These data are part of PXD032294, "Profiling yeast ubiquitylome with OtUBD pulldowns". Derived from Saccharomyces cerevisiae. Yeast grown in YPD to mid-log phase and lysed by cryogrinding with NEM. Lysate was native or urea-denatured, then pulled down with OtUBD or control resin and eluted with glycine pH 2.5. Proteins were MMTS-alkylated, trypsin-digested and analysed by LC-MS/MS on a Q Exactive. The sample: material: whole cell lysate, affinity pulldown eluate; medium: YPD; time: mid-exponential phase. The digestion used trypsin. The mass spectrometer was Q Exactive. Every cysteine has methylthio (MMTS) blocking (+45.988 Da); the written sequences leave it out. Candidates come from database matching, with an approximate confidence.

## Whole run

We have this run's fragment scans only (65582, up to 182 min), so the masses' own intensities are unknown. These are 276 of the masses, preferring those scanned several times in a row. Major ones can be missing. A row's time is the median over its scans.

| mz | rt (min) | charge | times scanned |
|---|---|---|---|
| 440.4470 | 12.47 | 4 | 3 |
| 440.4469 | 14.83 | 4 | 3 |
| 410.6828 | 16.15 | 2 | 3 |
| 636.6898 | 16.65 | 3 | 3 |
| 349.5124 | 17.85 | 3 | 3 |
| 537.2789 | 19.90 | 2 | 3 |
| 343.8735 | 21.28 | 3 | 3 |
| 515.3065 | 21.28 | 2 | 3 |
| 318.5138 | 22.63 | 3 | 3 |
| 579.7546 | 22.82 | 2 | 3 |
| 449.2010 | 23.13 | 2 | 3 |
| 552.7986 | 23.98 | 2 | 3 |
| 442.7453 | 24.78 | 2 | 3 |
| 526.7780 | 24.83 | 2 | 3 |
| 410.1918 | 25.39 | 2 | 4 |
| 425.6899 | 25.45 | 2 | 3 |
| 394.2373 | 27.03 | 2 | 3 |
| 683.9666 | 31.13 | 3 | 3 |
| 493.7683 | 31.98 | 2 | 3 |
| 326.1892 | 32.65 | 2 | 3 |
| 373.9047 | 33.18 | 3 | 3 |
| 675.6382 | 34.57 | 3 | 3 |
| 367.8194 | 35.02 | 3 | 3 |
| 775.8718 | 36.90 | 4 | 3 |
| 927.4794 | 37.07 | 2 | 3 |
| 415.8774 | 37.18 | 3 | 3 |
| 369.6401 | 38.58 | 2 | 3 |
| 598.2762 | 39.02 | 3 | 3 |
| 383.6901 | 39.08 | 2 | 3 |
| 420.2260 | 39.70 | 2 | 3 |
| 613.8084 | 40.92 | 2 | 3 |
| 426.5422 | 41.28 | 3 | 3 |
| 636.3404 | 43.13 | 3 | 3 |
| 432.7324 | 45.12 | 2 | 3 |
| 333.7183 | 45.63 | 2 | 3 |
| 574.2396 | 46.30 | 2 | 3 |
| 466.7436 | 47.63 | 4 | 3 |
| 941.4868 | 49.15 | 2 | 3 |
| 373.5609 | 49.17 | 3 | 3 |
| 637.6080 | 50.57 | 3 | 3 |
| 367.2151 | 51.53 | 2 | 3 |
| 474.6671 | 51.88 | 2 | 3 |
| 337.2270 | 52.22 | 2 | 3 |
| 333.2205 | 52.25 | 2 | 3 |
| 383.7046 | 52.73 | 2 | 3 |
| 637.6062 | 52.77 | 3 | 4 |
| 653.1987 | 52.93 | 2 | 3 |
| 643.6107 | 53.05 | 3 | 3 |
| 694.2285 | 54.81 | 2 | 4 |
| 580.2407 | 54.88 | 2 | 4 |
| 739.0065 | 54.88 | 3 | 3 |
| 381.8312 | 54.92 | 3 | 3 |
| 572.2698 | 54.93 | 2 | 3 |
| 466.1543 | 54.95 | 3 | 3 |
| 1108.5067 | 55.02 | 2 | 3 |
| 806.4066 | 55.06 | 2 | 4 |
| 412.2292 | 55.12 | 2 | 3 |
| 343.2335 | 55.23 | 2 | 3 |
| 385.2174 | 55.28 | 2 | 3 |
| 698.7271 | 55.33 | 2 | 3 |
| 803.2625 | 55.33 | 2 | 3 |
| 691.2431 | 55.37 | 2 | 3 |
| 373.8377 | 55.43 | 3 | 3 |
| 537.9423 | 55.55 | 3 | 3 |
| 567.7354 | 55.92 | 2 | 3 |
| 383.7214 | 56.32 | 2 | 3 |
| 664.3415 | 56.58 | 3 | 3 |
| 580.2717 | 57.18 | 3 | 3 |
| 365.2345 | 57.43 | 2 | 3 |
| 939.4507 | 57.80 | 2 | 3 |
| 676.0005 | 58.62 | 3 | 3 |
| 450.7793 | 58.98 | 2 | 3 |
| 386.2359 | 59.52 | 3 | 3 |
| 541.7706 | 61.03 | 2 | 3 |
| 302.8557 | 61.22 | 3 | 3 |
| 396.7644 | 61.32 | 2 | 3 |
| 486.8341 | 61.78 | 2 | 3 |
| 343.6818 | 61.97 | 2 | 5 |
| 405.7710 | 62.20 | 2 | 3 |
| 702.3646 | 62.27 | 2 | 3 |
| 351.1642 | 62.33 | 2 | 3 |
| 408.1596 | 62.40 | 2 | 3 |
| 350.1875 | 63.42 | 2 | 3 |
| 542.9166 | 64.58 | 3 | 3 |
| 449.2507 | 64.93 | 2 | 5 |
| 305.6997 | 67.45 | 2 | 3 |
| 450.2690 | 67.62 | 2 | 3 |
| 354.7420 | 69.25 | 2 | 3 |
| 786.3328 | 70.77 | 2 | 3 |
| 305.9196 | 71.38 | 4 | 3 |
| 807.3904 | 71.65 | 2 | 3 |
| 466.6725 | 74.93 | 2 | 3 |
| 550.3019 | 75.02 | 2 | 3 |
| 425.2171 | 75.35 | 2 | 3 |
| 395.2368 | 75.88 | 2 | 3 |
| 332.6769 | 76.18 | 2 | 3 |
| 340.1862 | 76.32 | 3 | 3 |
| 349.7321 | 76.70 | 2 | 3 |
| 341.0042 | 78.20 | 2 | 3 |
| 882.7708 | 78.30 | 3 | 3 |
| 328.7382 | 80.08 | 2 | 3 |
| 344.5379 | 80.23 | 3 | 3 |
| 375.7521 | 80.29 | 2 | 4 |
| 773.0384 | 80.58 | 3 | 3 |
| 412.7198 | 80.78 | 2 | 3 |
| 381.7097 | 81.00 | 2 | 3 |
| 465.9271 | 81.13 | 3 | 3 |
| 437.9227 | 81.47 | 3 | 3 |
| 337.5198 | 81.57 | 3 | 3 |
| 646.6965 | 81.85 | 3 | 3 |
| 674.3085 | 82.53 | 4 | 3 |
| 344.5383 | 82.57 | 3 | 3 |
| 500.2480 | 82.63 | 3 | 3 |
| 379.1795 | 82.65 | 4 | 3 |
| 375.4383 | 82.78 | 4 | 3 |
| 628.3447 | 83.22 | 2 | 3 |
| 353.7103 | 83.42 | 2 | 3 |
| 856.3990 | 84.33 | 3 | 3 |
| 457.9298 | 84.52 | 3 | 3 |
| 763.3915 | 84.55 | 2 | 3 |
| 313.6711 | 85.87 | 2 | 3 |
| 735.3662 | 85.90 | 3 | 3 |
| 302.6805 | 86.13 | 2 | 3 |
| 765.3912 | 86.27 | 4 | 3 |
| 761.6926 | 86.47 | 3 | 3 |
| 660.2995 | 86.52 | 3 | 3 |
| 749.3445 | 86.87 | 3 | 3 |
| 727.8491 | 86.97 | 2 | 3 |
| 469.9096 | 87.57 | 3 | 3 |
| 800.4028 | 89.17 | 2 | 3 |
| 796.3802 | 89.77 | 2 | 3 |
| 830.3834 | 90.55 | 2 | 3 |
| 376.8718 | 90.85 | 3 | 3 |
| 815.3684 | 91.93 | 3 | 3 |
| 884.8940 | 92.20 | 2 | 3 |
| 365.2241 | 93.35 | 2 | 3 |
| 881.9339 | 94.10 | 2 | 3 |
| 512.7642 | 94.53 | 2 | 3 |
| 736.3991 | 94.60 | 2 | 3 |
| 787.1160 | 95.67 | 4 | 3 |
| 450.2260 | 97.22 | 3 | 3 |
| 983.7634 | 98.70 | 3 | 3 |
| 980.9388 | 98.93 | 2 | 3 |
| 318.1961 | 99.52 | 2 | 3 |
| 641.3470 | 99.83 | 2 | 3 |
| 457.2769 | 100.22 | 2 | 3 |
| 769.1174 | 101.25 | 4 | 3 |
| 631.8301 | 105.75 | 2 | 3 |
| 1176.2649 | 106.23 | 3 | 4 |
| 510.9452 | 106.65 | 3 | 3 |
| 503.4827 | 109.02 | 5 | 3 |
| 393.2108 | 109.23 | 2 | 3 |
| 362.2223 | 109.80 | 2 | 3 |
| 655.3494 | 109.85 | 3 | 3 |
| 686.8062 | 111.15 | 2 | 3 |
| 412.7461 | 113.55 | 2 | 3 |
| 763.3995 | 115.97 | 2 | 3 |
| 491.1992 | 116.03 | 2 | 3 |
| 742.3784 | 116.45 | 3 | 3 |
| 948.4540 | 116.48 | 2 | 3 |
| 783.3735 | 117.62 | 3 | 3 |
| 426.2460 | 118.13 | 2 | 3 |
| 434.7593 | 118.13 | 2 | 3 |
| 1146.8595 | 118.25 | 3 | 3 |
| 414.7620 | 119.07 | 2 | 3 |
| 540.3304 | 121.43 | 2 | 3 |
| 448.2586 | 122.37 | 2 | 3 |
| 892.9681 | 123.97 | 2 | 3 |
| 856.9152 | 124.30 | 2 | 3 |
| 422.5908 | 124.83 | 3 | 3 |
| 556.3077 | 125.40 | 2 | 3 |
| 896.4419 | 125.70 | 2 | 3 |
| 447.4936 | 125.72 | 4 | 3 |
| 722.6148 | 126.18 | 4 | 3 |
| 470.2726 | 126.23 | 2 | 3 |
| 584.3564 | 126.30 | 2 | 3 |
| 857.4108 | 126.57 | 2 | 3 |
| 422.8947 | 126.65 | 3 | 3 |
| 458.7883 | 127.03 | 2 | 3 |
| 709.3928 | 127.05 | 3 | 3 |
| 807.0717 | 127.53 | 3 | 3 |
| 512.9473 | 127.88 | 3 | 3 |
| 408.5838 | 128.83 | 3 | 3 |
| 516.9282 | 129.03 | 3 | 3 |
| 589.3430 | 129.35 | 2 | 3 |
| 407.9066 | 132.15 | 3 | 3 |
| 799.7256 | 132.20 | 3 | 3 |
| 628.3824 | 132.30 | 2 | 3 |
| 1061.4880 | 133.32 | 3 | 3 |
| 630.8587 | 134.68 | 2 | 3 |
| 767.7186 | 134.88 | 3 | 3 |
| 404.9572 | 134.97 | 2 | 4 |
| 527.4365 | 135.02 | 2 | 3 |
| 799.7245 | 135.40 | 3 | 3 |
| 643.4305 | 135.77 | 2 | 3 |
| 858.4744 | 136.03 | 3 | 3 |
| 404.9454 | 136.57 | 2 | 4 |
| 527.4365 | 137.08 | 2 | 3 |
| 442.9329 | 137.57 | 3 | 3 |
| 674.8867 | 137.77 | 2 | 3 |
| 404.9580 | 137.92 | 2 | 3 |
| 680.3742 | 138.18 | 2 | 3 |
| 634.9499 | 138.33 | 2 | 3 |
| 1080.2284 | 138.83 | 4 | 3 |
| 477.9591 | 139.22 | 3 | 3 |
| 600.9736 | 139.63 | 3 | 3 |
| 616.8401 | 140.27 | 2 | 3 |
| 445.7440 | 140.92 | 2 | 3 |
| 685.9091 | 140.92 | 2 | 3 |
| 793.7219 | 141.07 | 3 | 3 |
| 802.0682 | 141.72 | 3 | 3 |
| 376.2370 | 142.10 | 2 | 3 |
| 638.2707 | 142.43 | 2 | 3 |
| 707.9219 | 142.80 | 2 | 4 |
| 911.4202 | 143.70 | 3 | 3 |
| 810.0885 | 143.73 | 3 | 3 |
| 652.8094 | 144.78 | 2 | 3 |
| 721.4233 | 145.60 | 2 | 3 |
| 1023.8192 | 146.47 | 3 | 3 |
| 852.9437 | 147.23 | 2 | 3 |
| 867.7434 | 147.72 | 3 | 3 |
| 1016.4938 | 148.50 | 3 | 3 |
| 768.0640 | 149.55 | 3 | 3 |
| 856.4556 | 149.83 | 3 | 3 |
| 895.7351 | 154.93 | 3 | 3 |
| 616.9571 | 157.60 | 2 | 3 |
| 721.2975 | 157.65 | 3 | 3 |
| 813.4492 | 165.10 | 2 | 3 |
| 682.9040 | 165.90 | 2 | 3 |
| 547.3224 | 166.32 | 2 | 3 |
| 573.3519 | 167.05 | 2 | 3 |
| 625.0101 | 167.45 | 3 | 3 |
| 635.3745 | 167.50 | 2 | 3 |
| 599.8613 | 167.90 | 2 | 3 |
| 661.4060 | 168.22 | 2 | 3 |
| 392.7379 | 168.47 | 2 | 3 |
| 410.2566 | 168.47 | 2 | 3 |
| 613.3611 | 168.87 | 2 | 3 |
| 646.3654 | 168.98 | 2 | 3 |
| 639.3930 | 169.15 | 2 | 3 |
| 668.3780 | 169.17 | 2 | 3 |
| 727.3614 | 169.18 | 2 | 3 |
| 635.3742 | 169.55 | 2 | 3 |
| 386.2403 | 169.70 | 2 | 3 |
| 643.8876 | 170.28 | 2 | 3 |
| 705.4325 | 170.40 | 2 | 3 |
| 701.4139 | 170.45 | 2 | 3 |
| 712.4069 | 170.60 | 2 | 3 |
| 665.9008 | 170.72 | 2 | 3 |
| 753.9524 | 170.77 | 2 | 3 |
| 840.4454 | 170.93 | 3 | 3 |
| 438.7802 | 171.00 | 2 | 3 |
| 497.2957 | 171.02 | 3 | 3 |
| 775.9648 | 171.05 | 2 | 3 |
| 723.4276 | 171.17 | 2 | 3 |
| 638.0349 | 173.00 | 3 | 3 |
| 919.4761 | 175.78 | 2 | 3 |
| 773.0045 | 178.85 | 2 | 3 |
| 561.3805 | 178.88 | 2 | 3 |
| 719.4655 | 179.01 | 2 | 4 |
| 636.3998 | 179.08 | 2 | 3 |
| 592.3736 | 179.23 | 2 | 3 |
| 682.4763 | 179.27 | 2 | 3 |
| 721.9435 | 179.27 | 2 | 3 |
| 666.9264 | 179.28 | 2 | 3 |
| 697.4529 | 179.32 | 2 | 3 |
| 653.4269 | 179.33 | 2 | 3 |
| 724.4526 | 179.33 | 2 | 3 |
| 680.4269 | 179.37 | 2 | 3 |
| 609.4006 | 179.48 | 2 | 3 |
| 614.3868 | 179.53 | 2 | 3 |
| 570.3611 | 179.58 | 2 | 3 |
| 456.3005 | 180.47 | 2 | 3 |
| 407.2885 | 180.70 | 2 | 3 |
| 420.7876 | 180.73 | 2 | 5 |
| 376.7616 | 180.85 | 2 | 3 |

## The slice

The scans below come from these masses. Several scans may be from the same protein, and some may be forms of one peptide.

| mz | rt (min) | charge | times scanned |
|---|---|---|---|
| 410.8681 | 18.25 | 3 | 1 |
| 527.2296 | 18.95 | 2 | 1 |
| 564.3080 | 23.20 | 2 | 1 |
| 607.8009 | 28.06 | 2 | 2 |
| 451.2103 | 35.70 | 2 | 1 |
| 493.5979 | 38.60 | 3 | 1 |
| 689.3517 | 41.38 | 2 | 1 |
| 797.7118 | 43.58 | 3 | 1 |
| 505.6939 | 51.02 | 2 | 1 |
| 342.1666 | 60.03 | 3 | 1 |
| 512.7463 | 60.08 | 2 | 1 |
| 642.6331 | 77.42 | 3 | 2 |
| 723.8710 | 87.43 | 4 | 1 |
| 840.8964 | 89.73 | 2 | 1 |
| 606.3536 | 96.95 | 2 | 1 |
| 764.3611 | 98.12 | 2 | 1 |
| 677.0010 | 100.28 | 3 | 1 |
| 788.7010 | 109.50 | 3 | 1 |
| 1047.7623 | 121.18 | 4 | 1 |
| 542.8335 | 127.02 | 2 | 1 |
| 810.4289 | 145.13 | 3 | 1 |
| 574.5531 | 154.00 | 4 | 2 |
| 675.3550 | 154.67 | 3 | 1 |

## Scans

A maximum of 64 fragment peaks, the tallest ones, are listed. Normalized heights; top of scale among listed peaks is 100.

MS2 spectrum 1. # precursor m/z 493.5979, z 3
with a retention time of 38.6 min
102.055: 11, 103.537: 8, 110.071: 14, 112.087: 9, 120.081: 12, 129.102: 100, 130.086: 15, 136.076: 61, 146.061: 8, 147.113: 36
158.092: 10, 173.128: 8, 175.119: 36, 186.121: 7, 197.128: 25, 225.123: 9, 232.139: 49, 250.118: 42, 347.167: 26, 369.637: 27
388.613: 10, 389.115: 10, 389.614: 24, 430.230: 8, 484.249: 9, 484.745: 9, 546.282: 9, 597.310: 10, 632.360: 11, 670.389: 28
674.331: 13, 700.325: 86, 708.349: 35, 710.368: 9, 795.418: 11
Ions assigned: nothing assigned
Peptide candidates: none found

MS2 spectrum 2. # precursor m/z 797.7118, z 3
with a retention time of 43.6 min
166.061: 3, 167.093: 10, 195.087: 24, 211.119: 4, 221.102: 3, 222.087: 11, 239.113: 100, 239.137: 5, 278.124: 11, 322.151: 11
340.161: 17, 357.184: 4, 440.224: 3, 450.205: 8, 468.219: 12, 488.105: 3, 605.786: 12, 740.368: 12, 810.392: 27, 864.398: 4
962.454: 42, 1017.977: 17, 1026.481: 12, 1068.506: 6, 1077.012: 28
Ions assigned:
- a2, 211.119
- b2-H2O, 221.102
- b2, 239.113
- b3-H2O, 322.151
- b3, 340.161
- a4, 440.224
- b4-H2O, 450.205
- b4, 468.219
- y10++, 605.786
- y7, 810.392
- y15++, 864.398
- y17++, 962.454
- y18-NH3++, 1017.977
- y18++, 1026.481
- y19++, 1077.012
Peptide candidates:
  THTQPVPASFDREDGQHAQNR (90%)

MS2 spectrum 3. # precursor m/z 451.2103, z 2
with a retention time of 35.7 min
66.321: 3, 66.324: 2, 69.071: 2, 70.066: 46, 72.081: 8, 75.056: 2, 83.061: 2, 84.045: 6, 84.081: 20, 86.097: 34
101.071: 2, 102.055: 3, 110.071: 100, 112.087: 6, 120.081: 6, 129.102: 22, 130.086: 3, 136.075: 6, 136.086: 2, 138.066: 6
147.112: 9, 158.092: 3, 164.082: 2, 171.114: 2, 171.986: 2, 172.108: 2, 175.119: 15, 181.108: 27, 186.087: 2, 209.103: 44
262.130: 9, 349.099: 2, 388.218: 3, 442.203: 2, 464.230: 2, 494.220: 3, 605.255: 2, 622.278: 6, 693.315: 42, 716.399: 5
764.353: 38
Ions assigned:
- immonium Q-NH3, 84.045
- immonium L/I, 86.097
- immonium Q, 101.071
- immonium H, 110.071
- immonium R-NH3, 112.087
- y1-NH3, 158.092
- int(LG), 171.114
- y1, 175.119
- a2, 181.108
- b2, 209.103
- b3-H2O, 262.130
- int(AQC), 349.099
- p-H2O++, 442.203
- y4, 494.220
- y5-NH3, 605.255
- y5, 622.278
- y6, 693.315
- y7, 764.353
Peptide candidates:
  HAAQCLGR (99%)

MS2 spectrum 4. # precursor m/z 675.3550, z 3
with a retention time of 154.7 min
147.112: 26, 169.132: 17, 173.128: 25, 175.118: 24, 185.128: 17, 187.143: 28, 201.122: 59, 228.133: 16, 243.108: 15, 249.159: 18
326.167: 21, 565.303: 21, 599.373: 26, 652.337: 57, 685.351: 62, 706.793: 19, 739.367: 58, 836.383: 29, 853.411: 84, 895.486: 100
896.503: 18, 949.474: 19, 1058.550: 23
Ions assigned:
- y1, 175.118
- int(LN), 228.133
- int(PDL), 326.167
- y4, 565.303
- y5, 652.337
- b6, 685.351
- y6, 739.367
- y7-NH3, 836.383
- y7, 853.411
- b8, 895.486
- y8-NH3, 949.474
- b9, 1058.550
Peptide candidates:
  YPVPDLPIYLNSSYLNR (99%)

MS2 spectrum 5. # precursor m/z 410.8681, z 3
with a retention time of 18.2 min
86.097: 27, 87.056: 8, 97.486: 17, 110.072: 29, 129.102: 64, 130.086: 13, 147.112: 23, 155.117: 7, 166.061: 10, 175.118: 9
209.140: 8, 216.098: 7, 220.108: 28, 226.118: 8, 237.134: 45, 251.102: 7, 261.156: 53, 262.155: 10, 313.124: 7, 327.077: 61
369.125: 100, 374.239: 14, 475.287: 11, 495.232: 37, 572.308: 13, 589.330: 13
Ions assigned:
- immonium L/I, 86.097
- immonium N, 87.056
- immonium H, 110.072
- y1-H2O, 129.102
- y1-NH3, 130.086
- y1, 147.112
- a2, 209.140
- int(NT), 216.098
- b2, 237.134
- y2, 261.156
- b6-NH3++, 313.124
- y3, 374.239
- y4, 475.287
- b5, 495.232
- y5-NH3, 572.308
- y5, 589.330
Peptide candidates:
  VHGSNM(ox)NTINK (99%)

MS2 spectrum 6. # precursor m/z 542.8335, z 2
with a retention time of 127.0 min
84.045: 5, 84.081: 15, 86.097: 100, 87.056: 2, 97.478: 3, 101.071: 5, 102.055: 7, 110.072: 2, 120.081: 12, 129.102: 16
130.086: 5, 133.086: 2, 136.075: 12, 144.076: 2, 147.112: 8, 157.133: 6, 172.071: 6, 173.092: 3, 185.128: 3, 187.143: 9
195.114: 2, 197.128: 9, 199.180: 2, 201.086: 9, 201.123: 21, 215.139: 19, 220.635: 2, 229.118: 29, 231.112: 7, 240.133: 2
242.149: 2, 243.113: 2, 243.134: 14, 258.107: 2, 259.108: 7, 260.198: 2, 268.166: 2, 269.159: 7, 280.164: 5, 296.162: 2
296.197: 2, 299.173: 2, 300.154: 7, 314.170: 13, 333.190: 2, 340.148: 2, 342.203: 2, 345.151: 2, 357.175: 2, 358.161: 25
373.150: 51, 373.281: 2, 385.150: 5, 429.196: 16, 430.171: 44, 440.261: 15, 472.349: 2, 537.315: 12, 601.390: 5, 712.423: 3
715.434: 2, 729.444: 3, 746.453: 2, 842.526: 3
Ions assigned:
- immonium E-H2O, 84.045
- immonium K-NH3, 84.081
- immonium L/I, 86.097
- immonium Q, 101.071
- a1, 102.055
- y1-H2O, 129.102
- y1-NH3, 130.086
- y1, 147.112
- a2, 215.139
- b2, 243.134
- y2, 260.198
- int(EVL), 342.203
- int(QEV), 357.175
- y3, 373.281
- y4, 472.349
- y5, 601.390
- y6-NH3, 712.423
- y6, 729.444
- y7, 842.526
Peptide candidates:
  ELLQEVLLK (99%)

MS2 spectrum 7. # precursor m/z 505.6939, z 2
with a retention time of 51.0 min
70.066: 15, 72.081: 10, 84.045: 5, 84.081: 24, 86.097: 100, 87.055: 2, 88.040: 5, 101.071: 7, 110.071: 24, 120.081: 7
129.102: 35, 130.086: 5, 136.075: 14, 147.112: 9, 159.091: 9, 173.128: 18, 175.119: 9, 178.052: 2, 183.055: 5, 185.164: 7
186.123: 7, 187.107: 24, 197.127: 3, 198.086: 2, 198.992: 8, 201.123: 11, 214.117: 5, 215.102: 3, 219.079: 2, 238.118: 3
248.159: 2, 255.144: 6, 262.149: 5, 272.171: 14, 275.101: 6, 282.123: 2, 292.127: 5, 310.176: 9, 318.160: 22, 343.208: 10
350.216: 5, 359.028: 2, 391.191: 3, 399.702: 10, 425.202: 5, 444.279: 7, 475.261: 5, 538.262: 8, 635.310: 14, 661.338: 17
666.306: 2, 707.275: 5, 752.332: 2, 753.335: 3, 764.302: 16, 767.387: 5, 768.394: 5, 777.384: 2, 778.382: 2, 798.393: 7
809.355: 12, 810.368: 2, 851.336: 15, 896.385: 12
Ions assigned: nothing assigned
Peptide candidates: not identified

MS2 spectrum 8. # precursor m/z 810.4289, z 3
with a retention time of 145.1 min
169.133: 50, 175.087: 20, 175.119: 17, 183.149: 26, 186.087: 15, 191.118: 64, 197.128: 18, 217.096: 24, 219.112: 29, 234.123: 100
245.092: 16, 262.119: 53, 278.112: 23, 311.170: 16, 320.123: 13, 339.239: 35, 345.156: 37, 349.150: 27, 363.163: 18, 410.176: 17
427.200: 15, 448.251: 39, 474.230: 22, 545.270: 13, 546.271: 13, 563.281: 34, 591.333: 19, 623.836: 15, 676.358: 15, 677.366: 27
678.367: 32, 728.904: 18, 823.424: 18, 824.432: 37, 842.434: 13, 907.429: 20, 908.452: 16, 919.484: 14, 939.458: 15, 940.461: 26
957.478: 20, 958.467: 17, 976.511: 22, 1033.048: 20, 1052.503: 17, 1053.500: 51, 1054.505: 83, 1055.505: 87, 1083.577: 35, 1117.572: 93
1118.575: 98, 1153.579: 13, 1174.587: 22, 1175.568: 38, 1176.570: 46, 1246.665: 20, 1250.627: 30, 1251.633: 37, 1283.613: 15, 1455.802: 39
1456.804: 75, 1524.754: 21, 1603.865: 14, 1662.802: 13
Ions assigned: nothing assigned
Peptide candidates: none found

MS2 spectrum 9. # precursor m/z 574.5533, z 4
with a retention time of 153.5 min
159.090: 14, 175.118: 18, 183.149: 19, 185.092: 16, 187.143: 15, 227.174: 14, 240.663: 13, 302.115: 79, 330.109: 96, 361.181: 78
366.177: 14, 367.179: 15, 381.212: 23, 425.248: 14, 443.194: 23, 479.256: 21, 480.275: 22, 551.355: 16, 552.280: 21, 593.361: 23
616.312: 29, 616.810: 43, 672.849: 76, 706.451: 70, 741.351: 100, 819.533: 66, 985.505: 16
Ions assigned:
- y1, 175.118
- y3, 361.181
- b3, 366.177
- b4, 479.256
- y9++, 552.280
- y10++, 616.312
- y10++ isotope, 616.810
- y11++, 672.849
- b6, 741.351
Peptide candidates:
  HDIIFDPLLQFRPNLDGER (90%)

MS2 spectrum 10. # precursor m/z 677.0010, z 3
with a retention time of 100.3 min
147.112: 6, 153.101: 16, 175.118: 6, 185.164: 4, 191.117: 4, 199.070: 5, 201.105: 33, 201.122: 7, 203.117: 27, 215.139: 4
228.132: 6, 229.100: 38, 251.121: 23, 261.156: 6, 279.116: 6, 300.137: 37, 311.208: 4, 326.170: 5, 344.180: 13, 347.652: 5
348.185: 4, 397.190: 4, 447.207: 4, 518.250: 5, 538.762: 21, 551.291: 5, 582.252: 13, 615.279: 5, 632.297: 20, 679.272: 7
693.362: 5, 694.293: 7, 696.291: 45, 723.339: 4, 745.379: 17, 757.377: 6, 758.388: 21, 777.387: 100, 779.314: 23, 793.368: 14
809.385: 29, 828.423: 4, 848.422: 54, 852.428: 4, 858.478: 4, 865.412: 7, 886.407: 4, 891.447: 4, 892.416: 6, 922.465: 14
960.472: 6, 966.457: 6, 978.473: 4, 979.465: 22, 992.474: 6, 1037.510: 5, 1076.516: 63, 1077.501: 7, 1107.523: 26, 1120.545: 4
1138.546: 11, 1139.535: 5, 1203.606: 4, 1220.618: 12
Ions assigned:
- y1, 147.112
- y2, 261.156
- b3-H2O, 311.208
- b6++, 344.180
- y3, 348.185
- y5-CH4SO, 518.250
- y5, 582.252
- y6-CH4SO, 632.297
- y6-NH3, 679.272
- y6, 696.291
- y7-CH4SO, 745.379
- y7, 809.385
- b8, 891.447
- y8, 922.465
- b9-H2O, 960.472
- b9, 978.473
- b10, 1107.523
- y10-H2O, 1120.545
- y10, 1138.546
- b11-NH3, 1203.606
- b11, 1220.618
Peptide candidates:
  SKLEQTFGSELLNSM(ox)SNK (99%)

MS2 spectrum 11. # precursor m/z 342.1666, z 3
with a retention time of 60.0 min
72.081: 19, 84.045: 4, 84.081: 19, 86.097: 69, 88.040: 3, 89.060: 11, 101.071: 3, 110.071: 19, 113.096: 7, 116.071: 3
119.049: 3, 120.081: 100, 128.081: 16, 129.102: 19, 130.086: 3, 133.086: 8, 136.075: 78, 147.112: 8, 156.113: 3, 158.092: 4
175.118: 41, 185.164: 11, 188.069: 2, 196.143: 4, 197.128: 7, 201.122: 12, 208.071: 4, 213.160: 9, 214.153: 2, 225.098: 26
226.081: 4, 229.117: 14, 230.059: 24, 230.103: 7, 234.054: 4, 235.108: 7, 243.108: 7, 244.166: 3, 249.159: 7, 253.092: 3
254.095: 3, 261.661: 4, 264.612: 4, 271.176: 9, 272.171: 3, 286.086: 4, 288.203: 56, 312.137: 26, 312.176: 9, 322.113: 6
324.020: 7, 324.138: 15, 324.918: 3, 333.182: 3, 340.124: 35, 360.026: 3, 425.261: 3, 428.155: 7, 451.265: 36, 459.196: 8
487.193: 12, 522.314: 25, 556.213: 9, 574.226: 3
Ions assigned:
- immonium L/I, 86.097
- immonium D, 88.040
- immonium H, 110.071
- immonium F, 120.081
- immonium Y, 136.075
- y1-NH3, 158.092
- y1, 175.118
- b2, 225.098
- int(FS), 235.108
- int(HD), 253.092
- y2-NH3, 271.176
- y2, 288.203
- b3-H2O, 322.113
- b3, 340.124
- y3, 451.265
- a4, 459.196
- b4, 487.193
- b5-H2O, 556.213
- b5, 574.226
Peptide candidates:
  SHDFSYLR (99%)

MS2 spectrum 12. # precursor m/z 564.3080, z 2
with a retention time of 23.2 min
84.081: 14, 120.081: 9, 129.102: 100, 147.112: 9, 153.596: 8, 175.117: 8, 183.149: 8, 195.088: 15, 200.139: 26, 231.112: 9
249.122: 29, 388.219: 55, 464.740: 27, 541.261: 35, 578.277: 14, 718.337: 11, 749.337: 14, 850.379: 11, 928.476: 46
Ions assigned:
- immonium K-NH3, 84.081
- y1-H2O, 129.102
- y1, 147.112
- b2, 200.139
- y4, 388.219
- y9++, 464.740
- int(PLSQD), 541.261
- y7, 718.337
- y9, 928.476
Peptide candidates:
  AKPLSQDPGSK (90%)

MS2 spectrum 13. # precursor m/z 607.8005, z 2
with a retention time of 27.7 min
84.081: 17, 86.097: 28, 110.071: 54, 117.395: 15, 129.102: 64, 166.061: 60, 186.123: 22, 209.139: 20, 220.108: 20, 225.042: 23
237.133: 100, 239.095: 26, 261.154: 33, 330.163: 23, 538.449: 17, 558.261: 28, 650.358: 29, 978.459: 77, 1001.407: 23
Ions assigned:
- immonium K-NH3, 84.081
- immonium L/I, 86.097
- immonium H, 110.071
- y1-H2O, 129.102
- a2, 209.139
- b2, 237.133
- y2, 261.154
- y10++, 558.261
- y9, 978.459
Peptide candidates:
  VHGSNMNTINK (90%)

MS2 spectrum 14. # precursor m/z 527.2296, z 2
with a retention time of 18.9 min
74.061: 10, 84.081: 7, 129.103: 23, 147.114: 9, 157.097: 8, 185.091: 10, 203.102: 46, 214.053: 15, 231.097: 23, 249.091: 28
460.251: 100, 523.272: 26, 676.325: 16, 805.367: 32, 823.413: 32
Ions assigned:
- a1, 74.061
- b2-CH4SO, 185.091
- int(ET-CO), 203.102
- int(ET), 231.097
- b2, 249.091
- y4, 460.251
- y6, 676.325
- y7, 805.367
Peptide candidates:
  TM(ox)ETDPSTR (90%)

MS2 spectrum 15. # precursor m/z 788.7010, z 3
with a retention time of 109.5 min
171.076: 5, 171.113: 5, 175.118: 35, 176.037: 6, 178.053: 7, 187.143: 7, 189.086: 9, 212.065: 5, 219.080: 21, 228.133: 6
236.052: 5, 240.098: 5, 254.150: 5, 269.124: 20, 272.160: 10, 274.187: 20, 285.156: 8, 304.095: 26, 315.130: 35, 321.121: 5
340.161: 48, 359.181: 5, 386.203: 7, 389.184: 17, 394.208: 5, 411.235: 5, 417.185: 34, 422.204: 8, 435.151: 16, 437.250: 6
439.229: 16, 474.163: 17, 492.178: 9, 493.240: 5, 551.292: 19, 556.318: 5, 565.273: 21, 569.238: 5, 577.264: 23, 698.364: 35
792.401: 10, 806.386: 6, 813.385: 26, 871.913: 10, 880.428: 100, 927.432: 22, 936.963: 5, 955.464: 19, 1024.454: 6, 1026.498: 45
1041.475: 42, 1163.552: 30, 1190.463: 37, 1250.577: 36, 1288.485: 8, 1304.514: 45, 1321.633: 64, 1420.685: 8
Ions assigned: nothing assigned
Peptide candidates: none found

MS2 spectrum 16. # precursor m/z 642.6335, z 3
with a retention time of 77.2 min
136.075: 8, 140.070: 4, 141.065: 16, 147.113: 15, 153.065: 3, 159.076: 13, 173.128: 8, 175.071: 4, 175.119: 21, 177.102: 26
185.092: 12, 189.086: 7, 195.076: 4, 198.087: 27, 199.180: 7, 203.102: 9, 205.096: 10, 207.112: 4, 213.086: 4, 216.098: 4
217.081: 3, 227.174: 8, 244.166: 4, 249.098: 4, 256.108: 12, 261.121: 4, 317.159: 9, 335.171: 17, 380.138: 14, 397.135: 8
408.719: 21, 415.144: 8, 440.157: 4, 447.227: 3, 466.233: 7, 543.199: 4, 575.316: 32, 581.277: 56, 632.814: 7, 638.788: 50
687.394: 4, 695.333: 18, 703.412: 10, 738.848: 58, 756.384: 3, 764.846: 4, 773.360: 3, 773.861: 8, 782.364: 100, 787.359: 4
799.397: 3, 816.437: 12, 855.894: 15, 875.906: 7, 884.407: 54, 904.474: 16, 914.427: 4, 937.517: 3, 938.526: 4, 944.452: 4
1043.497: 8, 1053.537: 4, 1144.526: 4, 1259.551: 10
Ions assigned:
- b2-H2O, 141.065
- b2, 159.076
- int(SS), 175.071
- y1, 175.119
- int(GF-CO), 177.102
- int(DT-CO), 189.086
- b3-H2O, 198.087
- int(GF), 205.096
- b3, 216.098
- int(DT), 217.081
- y6++, 408.719
- y7++, 466.233
- y9++, 581.277
- y10++, 638.788
- y5, 687.394
- y11++, 695.333
- y12++, 738.848
- y13-H2O++, 773.360
- y13++, 782.364
- y6-NH3, 799.397
- y6, 816.437
- y14++, 855.894
- y15++, 884.407
- y7-NH3, 914.427
- y9-NH3, 1144.526
- y10-NH3, 1259.551
Peptide candidates:
  GTGFSSIDTEDENLRER (99%)

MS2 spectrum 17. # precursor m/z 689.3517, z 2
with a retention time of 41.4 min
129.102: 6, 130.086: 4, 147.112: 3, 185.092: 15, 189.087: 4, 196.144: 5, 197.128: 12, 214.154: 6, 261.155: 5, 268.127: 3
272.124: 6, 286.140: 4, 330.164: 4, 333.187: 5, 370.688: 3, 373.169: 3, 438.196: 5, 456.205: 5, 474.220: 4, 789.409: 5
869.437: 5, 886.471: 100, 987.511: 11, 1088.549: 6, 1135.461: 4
Ions assigned:
- b2, 189.087
- b3-H2O, 272.124
- y3, 333.187
- b4-H2O, 373.169
- b5-H2O, 474.220
- y8, 789.409
- y9-NH3, 869.437
- y9, 886.471
- y10, 987.511
- y11, 1088.549
Peptide candidates:
  TSTTTPTGNAIASR (90%)

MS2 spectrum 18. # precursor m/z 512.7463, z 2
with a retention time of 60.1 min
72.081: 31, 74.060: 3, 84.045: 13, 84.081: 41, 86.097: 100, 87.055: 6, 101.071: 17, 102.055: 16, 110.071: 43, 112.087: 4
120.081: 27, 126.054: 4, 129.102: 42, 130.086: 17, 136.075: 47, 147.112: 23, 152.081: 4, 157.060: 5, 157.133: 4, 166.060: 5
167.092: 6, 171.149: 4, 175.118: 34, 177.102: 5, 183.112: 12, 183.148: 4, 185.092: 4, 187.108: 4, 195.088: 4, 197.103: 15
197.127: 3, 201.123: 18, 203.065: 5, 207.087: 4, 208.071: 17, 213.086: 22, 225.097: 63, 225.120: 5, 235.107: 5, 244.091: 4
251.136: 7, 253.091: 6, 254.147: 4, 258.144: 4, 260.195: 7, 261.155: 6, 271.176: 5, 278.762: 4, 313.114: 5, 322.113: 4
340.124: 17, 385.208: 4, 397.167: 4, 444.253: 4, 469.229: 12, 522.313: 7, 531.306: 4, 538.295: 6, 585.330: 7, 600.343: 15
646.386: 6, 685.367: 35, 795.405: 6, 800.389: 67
Same neutral mass as scan 11, at another charge and at about the same time. The peaks in common include scan 11's b2, b3 and y1.
Ions assigned:
- immonium L/I, 86.097
- immonium H, 110.071
- immonium R-NH3, 112.087
- immonium F, 120.081
- immonium Y, 136.075
- y1, 175.118
- a2, 197.103
- b2-H2O, 207.087
- b2, 225.097
- int(FS), 235.107
- int(HD), 253.091
- y2-NH3, 271.176
- b3-H2O, 322.113
- b3, 340.124
- y7++, 469.229
- y4, 538.295
- y5, 685.367
- y6, 800.389
Peptide candidates:
  SHDFSYLR (99%)

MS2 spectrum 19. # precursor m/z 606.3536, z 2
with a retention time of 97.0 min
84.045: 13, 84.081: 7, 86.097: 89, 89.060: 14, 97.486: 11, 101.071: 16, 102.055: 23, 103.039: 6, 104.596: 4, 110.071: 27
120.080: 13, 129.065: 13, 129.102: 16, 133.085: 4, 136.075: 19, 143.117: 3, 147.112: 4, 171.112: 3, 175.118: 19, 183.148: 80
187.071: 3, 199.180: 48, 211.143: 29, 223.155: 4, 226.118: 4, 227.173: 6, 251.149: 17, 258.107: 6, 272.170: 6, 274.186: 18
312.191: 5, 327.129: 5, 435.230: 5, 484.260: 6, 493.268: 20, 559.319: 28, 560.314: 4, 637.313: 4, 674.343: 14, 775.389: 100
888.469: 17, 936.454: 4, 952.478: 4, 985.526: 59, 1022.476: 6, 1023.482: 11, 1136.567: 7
Ions assigned:
- immonium E-H2O, 84.045
- immonium L/I, 86.097
- immonium E, 102.055
- y1, 175.118
- int(IP-CO), 183.148
- a2, 199.180
- int(IP), 211.143
- b2, 227.173
- y2, 274.186
- int(PIT), 312.191
- y9-H2O++, 484.260
- y9++, 493.268
- y5, 559.319
- y6, 674.343
- y7, 775.389
- y8, 888.469
- y9, 985.526
Peptide candidates:
  IIPITDGVEVR (99%)

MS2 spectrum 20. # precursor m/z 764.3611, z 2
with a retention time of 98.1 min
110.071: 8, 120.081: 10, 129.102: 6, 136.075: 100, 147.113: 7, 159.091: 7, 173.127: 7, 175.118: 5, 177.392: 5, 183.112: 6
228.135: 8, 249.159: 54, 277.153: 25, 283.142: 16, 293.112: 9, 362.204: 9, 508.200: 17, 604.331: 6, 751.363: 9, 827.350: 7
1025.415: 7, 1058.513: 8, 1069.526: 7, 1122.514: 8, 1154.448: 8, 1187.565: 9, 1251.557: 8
Ions assigned:
- y1-H2O, 129.102
- immonium Y, 136.075
- y1, 147.113
- immonium W, 159.091
- a2, 249.159
- b2, 277.153
- int(YE), 293.112
- y3, 362.204
- y5, 604.331
- y6, 751.363
- y9, 1122.514
- y10-CH4SO, 1187.565
- y10, 1251.557
Peptide candidates:
  LYEANWM(ox)ELSQK (99%)

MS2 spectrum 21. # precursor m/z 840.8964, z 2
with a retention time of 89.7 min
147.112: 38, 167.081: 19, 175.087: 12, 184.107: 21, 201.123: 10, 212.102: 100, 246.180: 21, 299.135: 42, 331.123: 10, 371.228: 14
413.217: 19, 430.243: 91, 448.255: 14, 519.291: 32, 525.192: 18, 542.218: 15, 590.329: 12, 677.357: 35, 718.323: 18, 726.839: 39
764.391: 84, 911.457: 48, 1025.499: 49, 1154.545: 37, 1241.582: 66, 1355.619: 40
Ions assigned: nothing assigned
Peptide candidates: no confident match

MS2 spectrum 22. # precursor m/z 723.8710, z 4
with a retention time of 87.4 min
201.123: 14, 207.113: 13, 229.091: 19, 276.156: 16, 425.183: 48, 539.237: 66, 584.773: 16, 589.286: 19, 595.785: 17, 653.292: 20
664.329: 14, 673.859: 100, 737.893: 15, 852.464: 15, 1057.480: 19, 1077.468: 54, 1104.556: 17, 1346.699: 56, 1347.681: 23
Ions assigned:
- y2, 276.156
- b7++, 425.183
- b9++, 539.237
- b10++, 595.785
- b11++, 653.292
- y5, 664.329
- y11++, 673.859
- y12++, 737.893
- b9, 1077.468
- y11, 1346.699
Peptide candidates:
  NDHRNPDLDIDLKPSTQIRPYQEK (90%)

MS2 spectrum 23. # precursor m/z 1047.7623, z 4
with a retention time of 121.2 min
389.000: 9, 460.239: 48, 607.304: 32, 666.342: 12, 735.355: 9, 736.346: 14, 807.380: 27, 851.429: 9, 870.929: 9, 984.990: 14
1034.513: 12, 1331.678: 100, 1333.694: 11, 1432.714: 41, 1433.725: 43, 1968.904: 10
Ions assigned:
- y4, 460.239
- y5, 607.304
- y12++, 666.342
- y6, 736.346
- y7, 807.380
- b8, 851.429
- y9, 1034.513
- y12, 1331.678
- y13, 1432.714
- y13 isotope, 1433.725
Peptide candidates:
  VQGTHTVQSSTQEDKILDGDTSNSQVTPSLNIAEFPTDK (60%)

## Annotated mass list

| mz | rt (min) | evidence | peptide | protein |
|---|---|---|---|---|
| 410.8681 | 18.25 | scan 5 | VHGSNM(ox)NTINK | PCL6 |
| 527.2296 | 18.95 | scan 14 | TM(ox)ETDPSTR | TPO4 |
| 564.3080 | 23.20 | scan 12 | AKPLSQDPGSK | TRM8 |
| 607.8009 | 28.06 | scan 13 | VHGSNMNTINK | PCL6 |
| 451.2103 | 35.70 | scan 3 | HAAQCLGR | RAD3 |
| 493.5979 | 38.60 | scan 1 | unknown | - |
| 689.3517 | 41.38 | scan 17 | TSTTTPTGNAIASR | SOK1 |
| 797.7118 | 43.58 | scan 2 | THTQPVPASFDREDGQHAQNR | TPO4 |
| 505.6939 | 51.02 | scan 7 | unknown | - |
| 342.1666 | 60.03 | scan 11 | SHDFSYLR | SSL2 |
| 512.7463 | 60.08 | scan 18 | SHDFSYLR | SSL2 |
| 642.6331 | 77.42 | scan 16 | GTGFSSIDTEDENLRER | PMT6 |
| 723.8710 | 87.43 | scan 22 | NDHRNPDLDIDLKPSTQIRPYQEK | SSL2 |
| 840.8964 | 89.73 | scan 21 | unknown | - |
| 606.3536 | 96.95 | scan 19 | IIPITDGVEVR | PMT6 |
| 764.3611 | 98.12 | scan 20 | LYEANWM(ox)ELSQK | SSL2 |
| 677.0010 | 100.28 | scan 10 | SKLEQTFGSELLNSM(ox)SNK | SAM37 |
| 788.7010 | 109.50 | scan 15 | unknown | - |
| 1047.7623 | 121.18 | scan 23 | VQGTHTVQSSTQEDKILDGDTSNSQVTPSLNIAEFPTDK (uncertain) | PCL6, if the peptide is right |
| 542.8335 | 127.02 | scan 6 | ELLQEVLLK | SSL2 |
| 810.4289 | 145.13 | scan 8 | unknown | - |
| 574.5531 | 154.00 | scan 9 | HDIIFDPLLQFRPNLDGER | SOK1 |
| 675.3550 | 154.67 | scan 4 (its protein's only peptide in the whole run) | YPVPDLPIYLNSSYLNR | SIP1 (rests on one peptide) |

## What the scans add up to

- Scans 2 and 14: 2 peptides of Polyamine transporter 4 (TPO4, Q12256). These scans cover residues 586-594 and 606-626 of its 659 residues.
- Scans 6, 11, 18, 20 and 22: 4 peptides of General transcription and DNA repair factor IIH helicase/translocase subunit XPB/SSL2 (SSL2, Q00578). These scans cover residues 115-122, 345-368, 535-546 and 758-766 of its 843 residues.
- Scans 9 and 17: 2 peptides of Protein SOK1 (SOK1, P40317). These scans cover residues 392-410 and 842-855 of its 901 residues.
- Scans 16 and 19: 2 peptides of Dolichyl-phosphate-mannose--protein mannosyltransferase 6 (PMT6, P42934). These scans cover residues 6-22 and 411-421 of its 759 residues.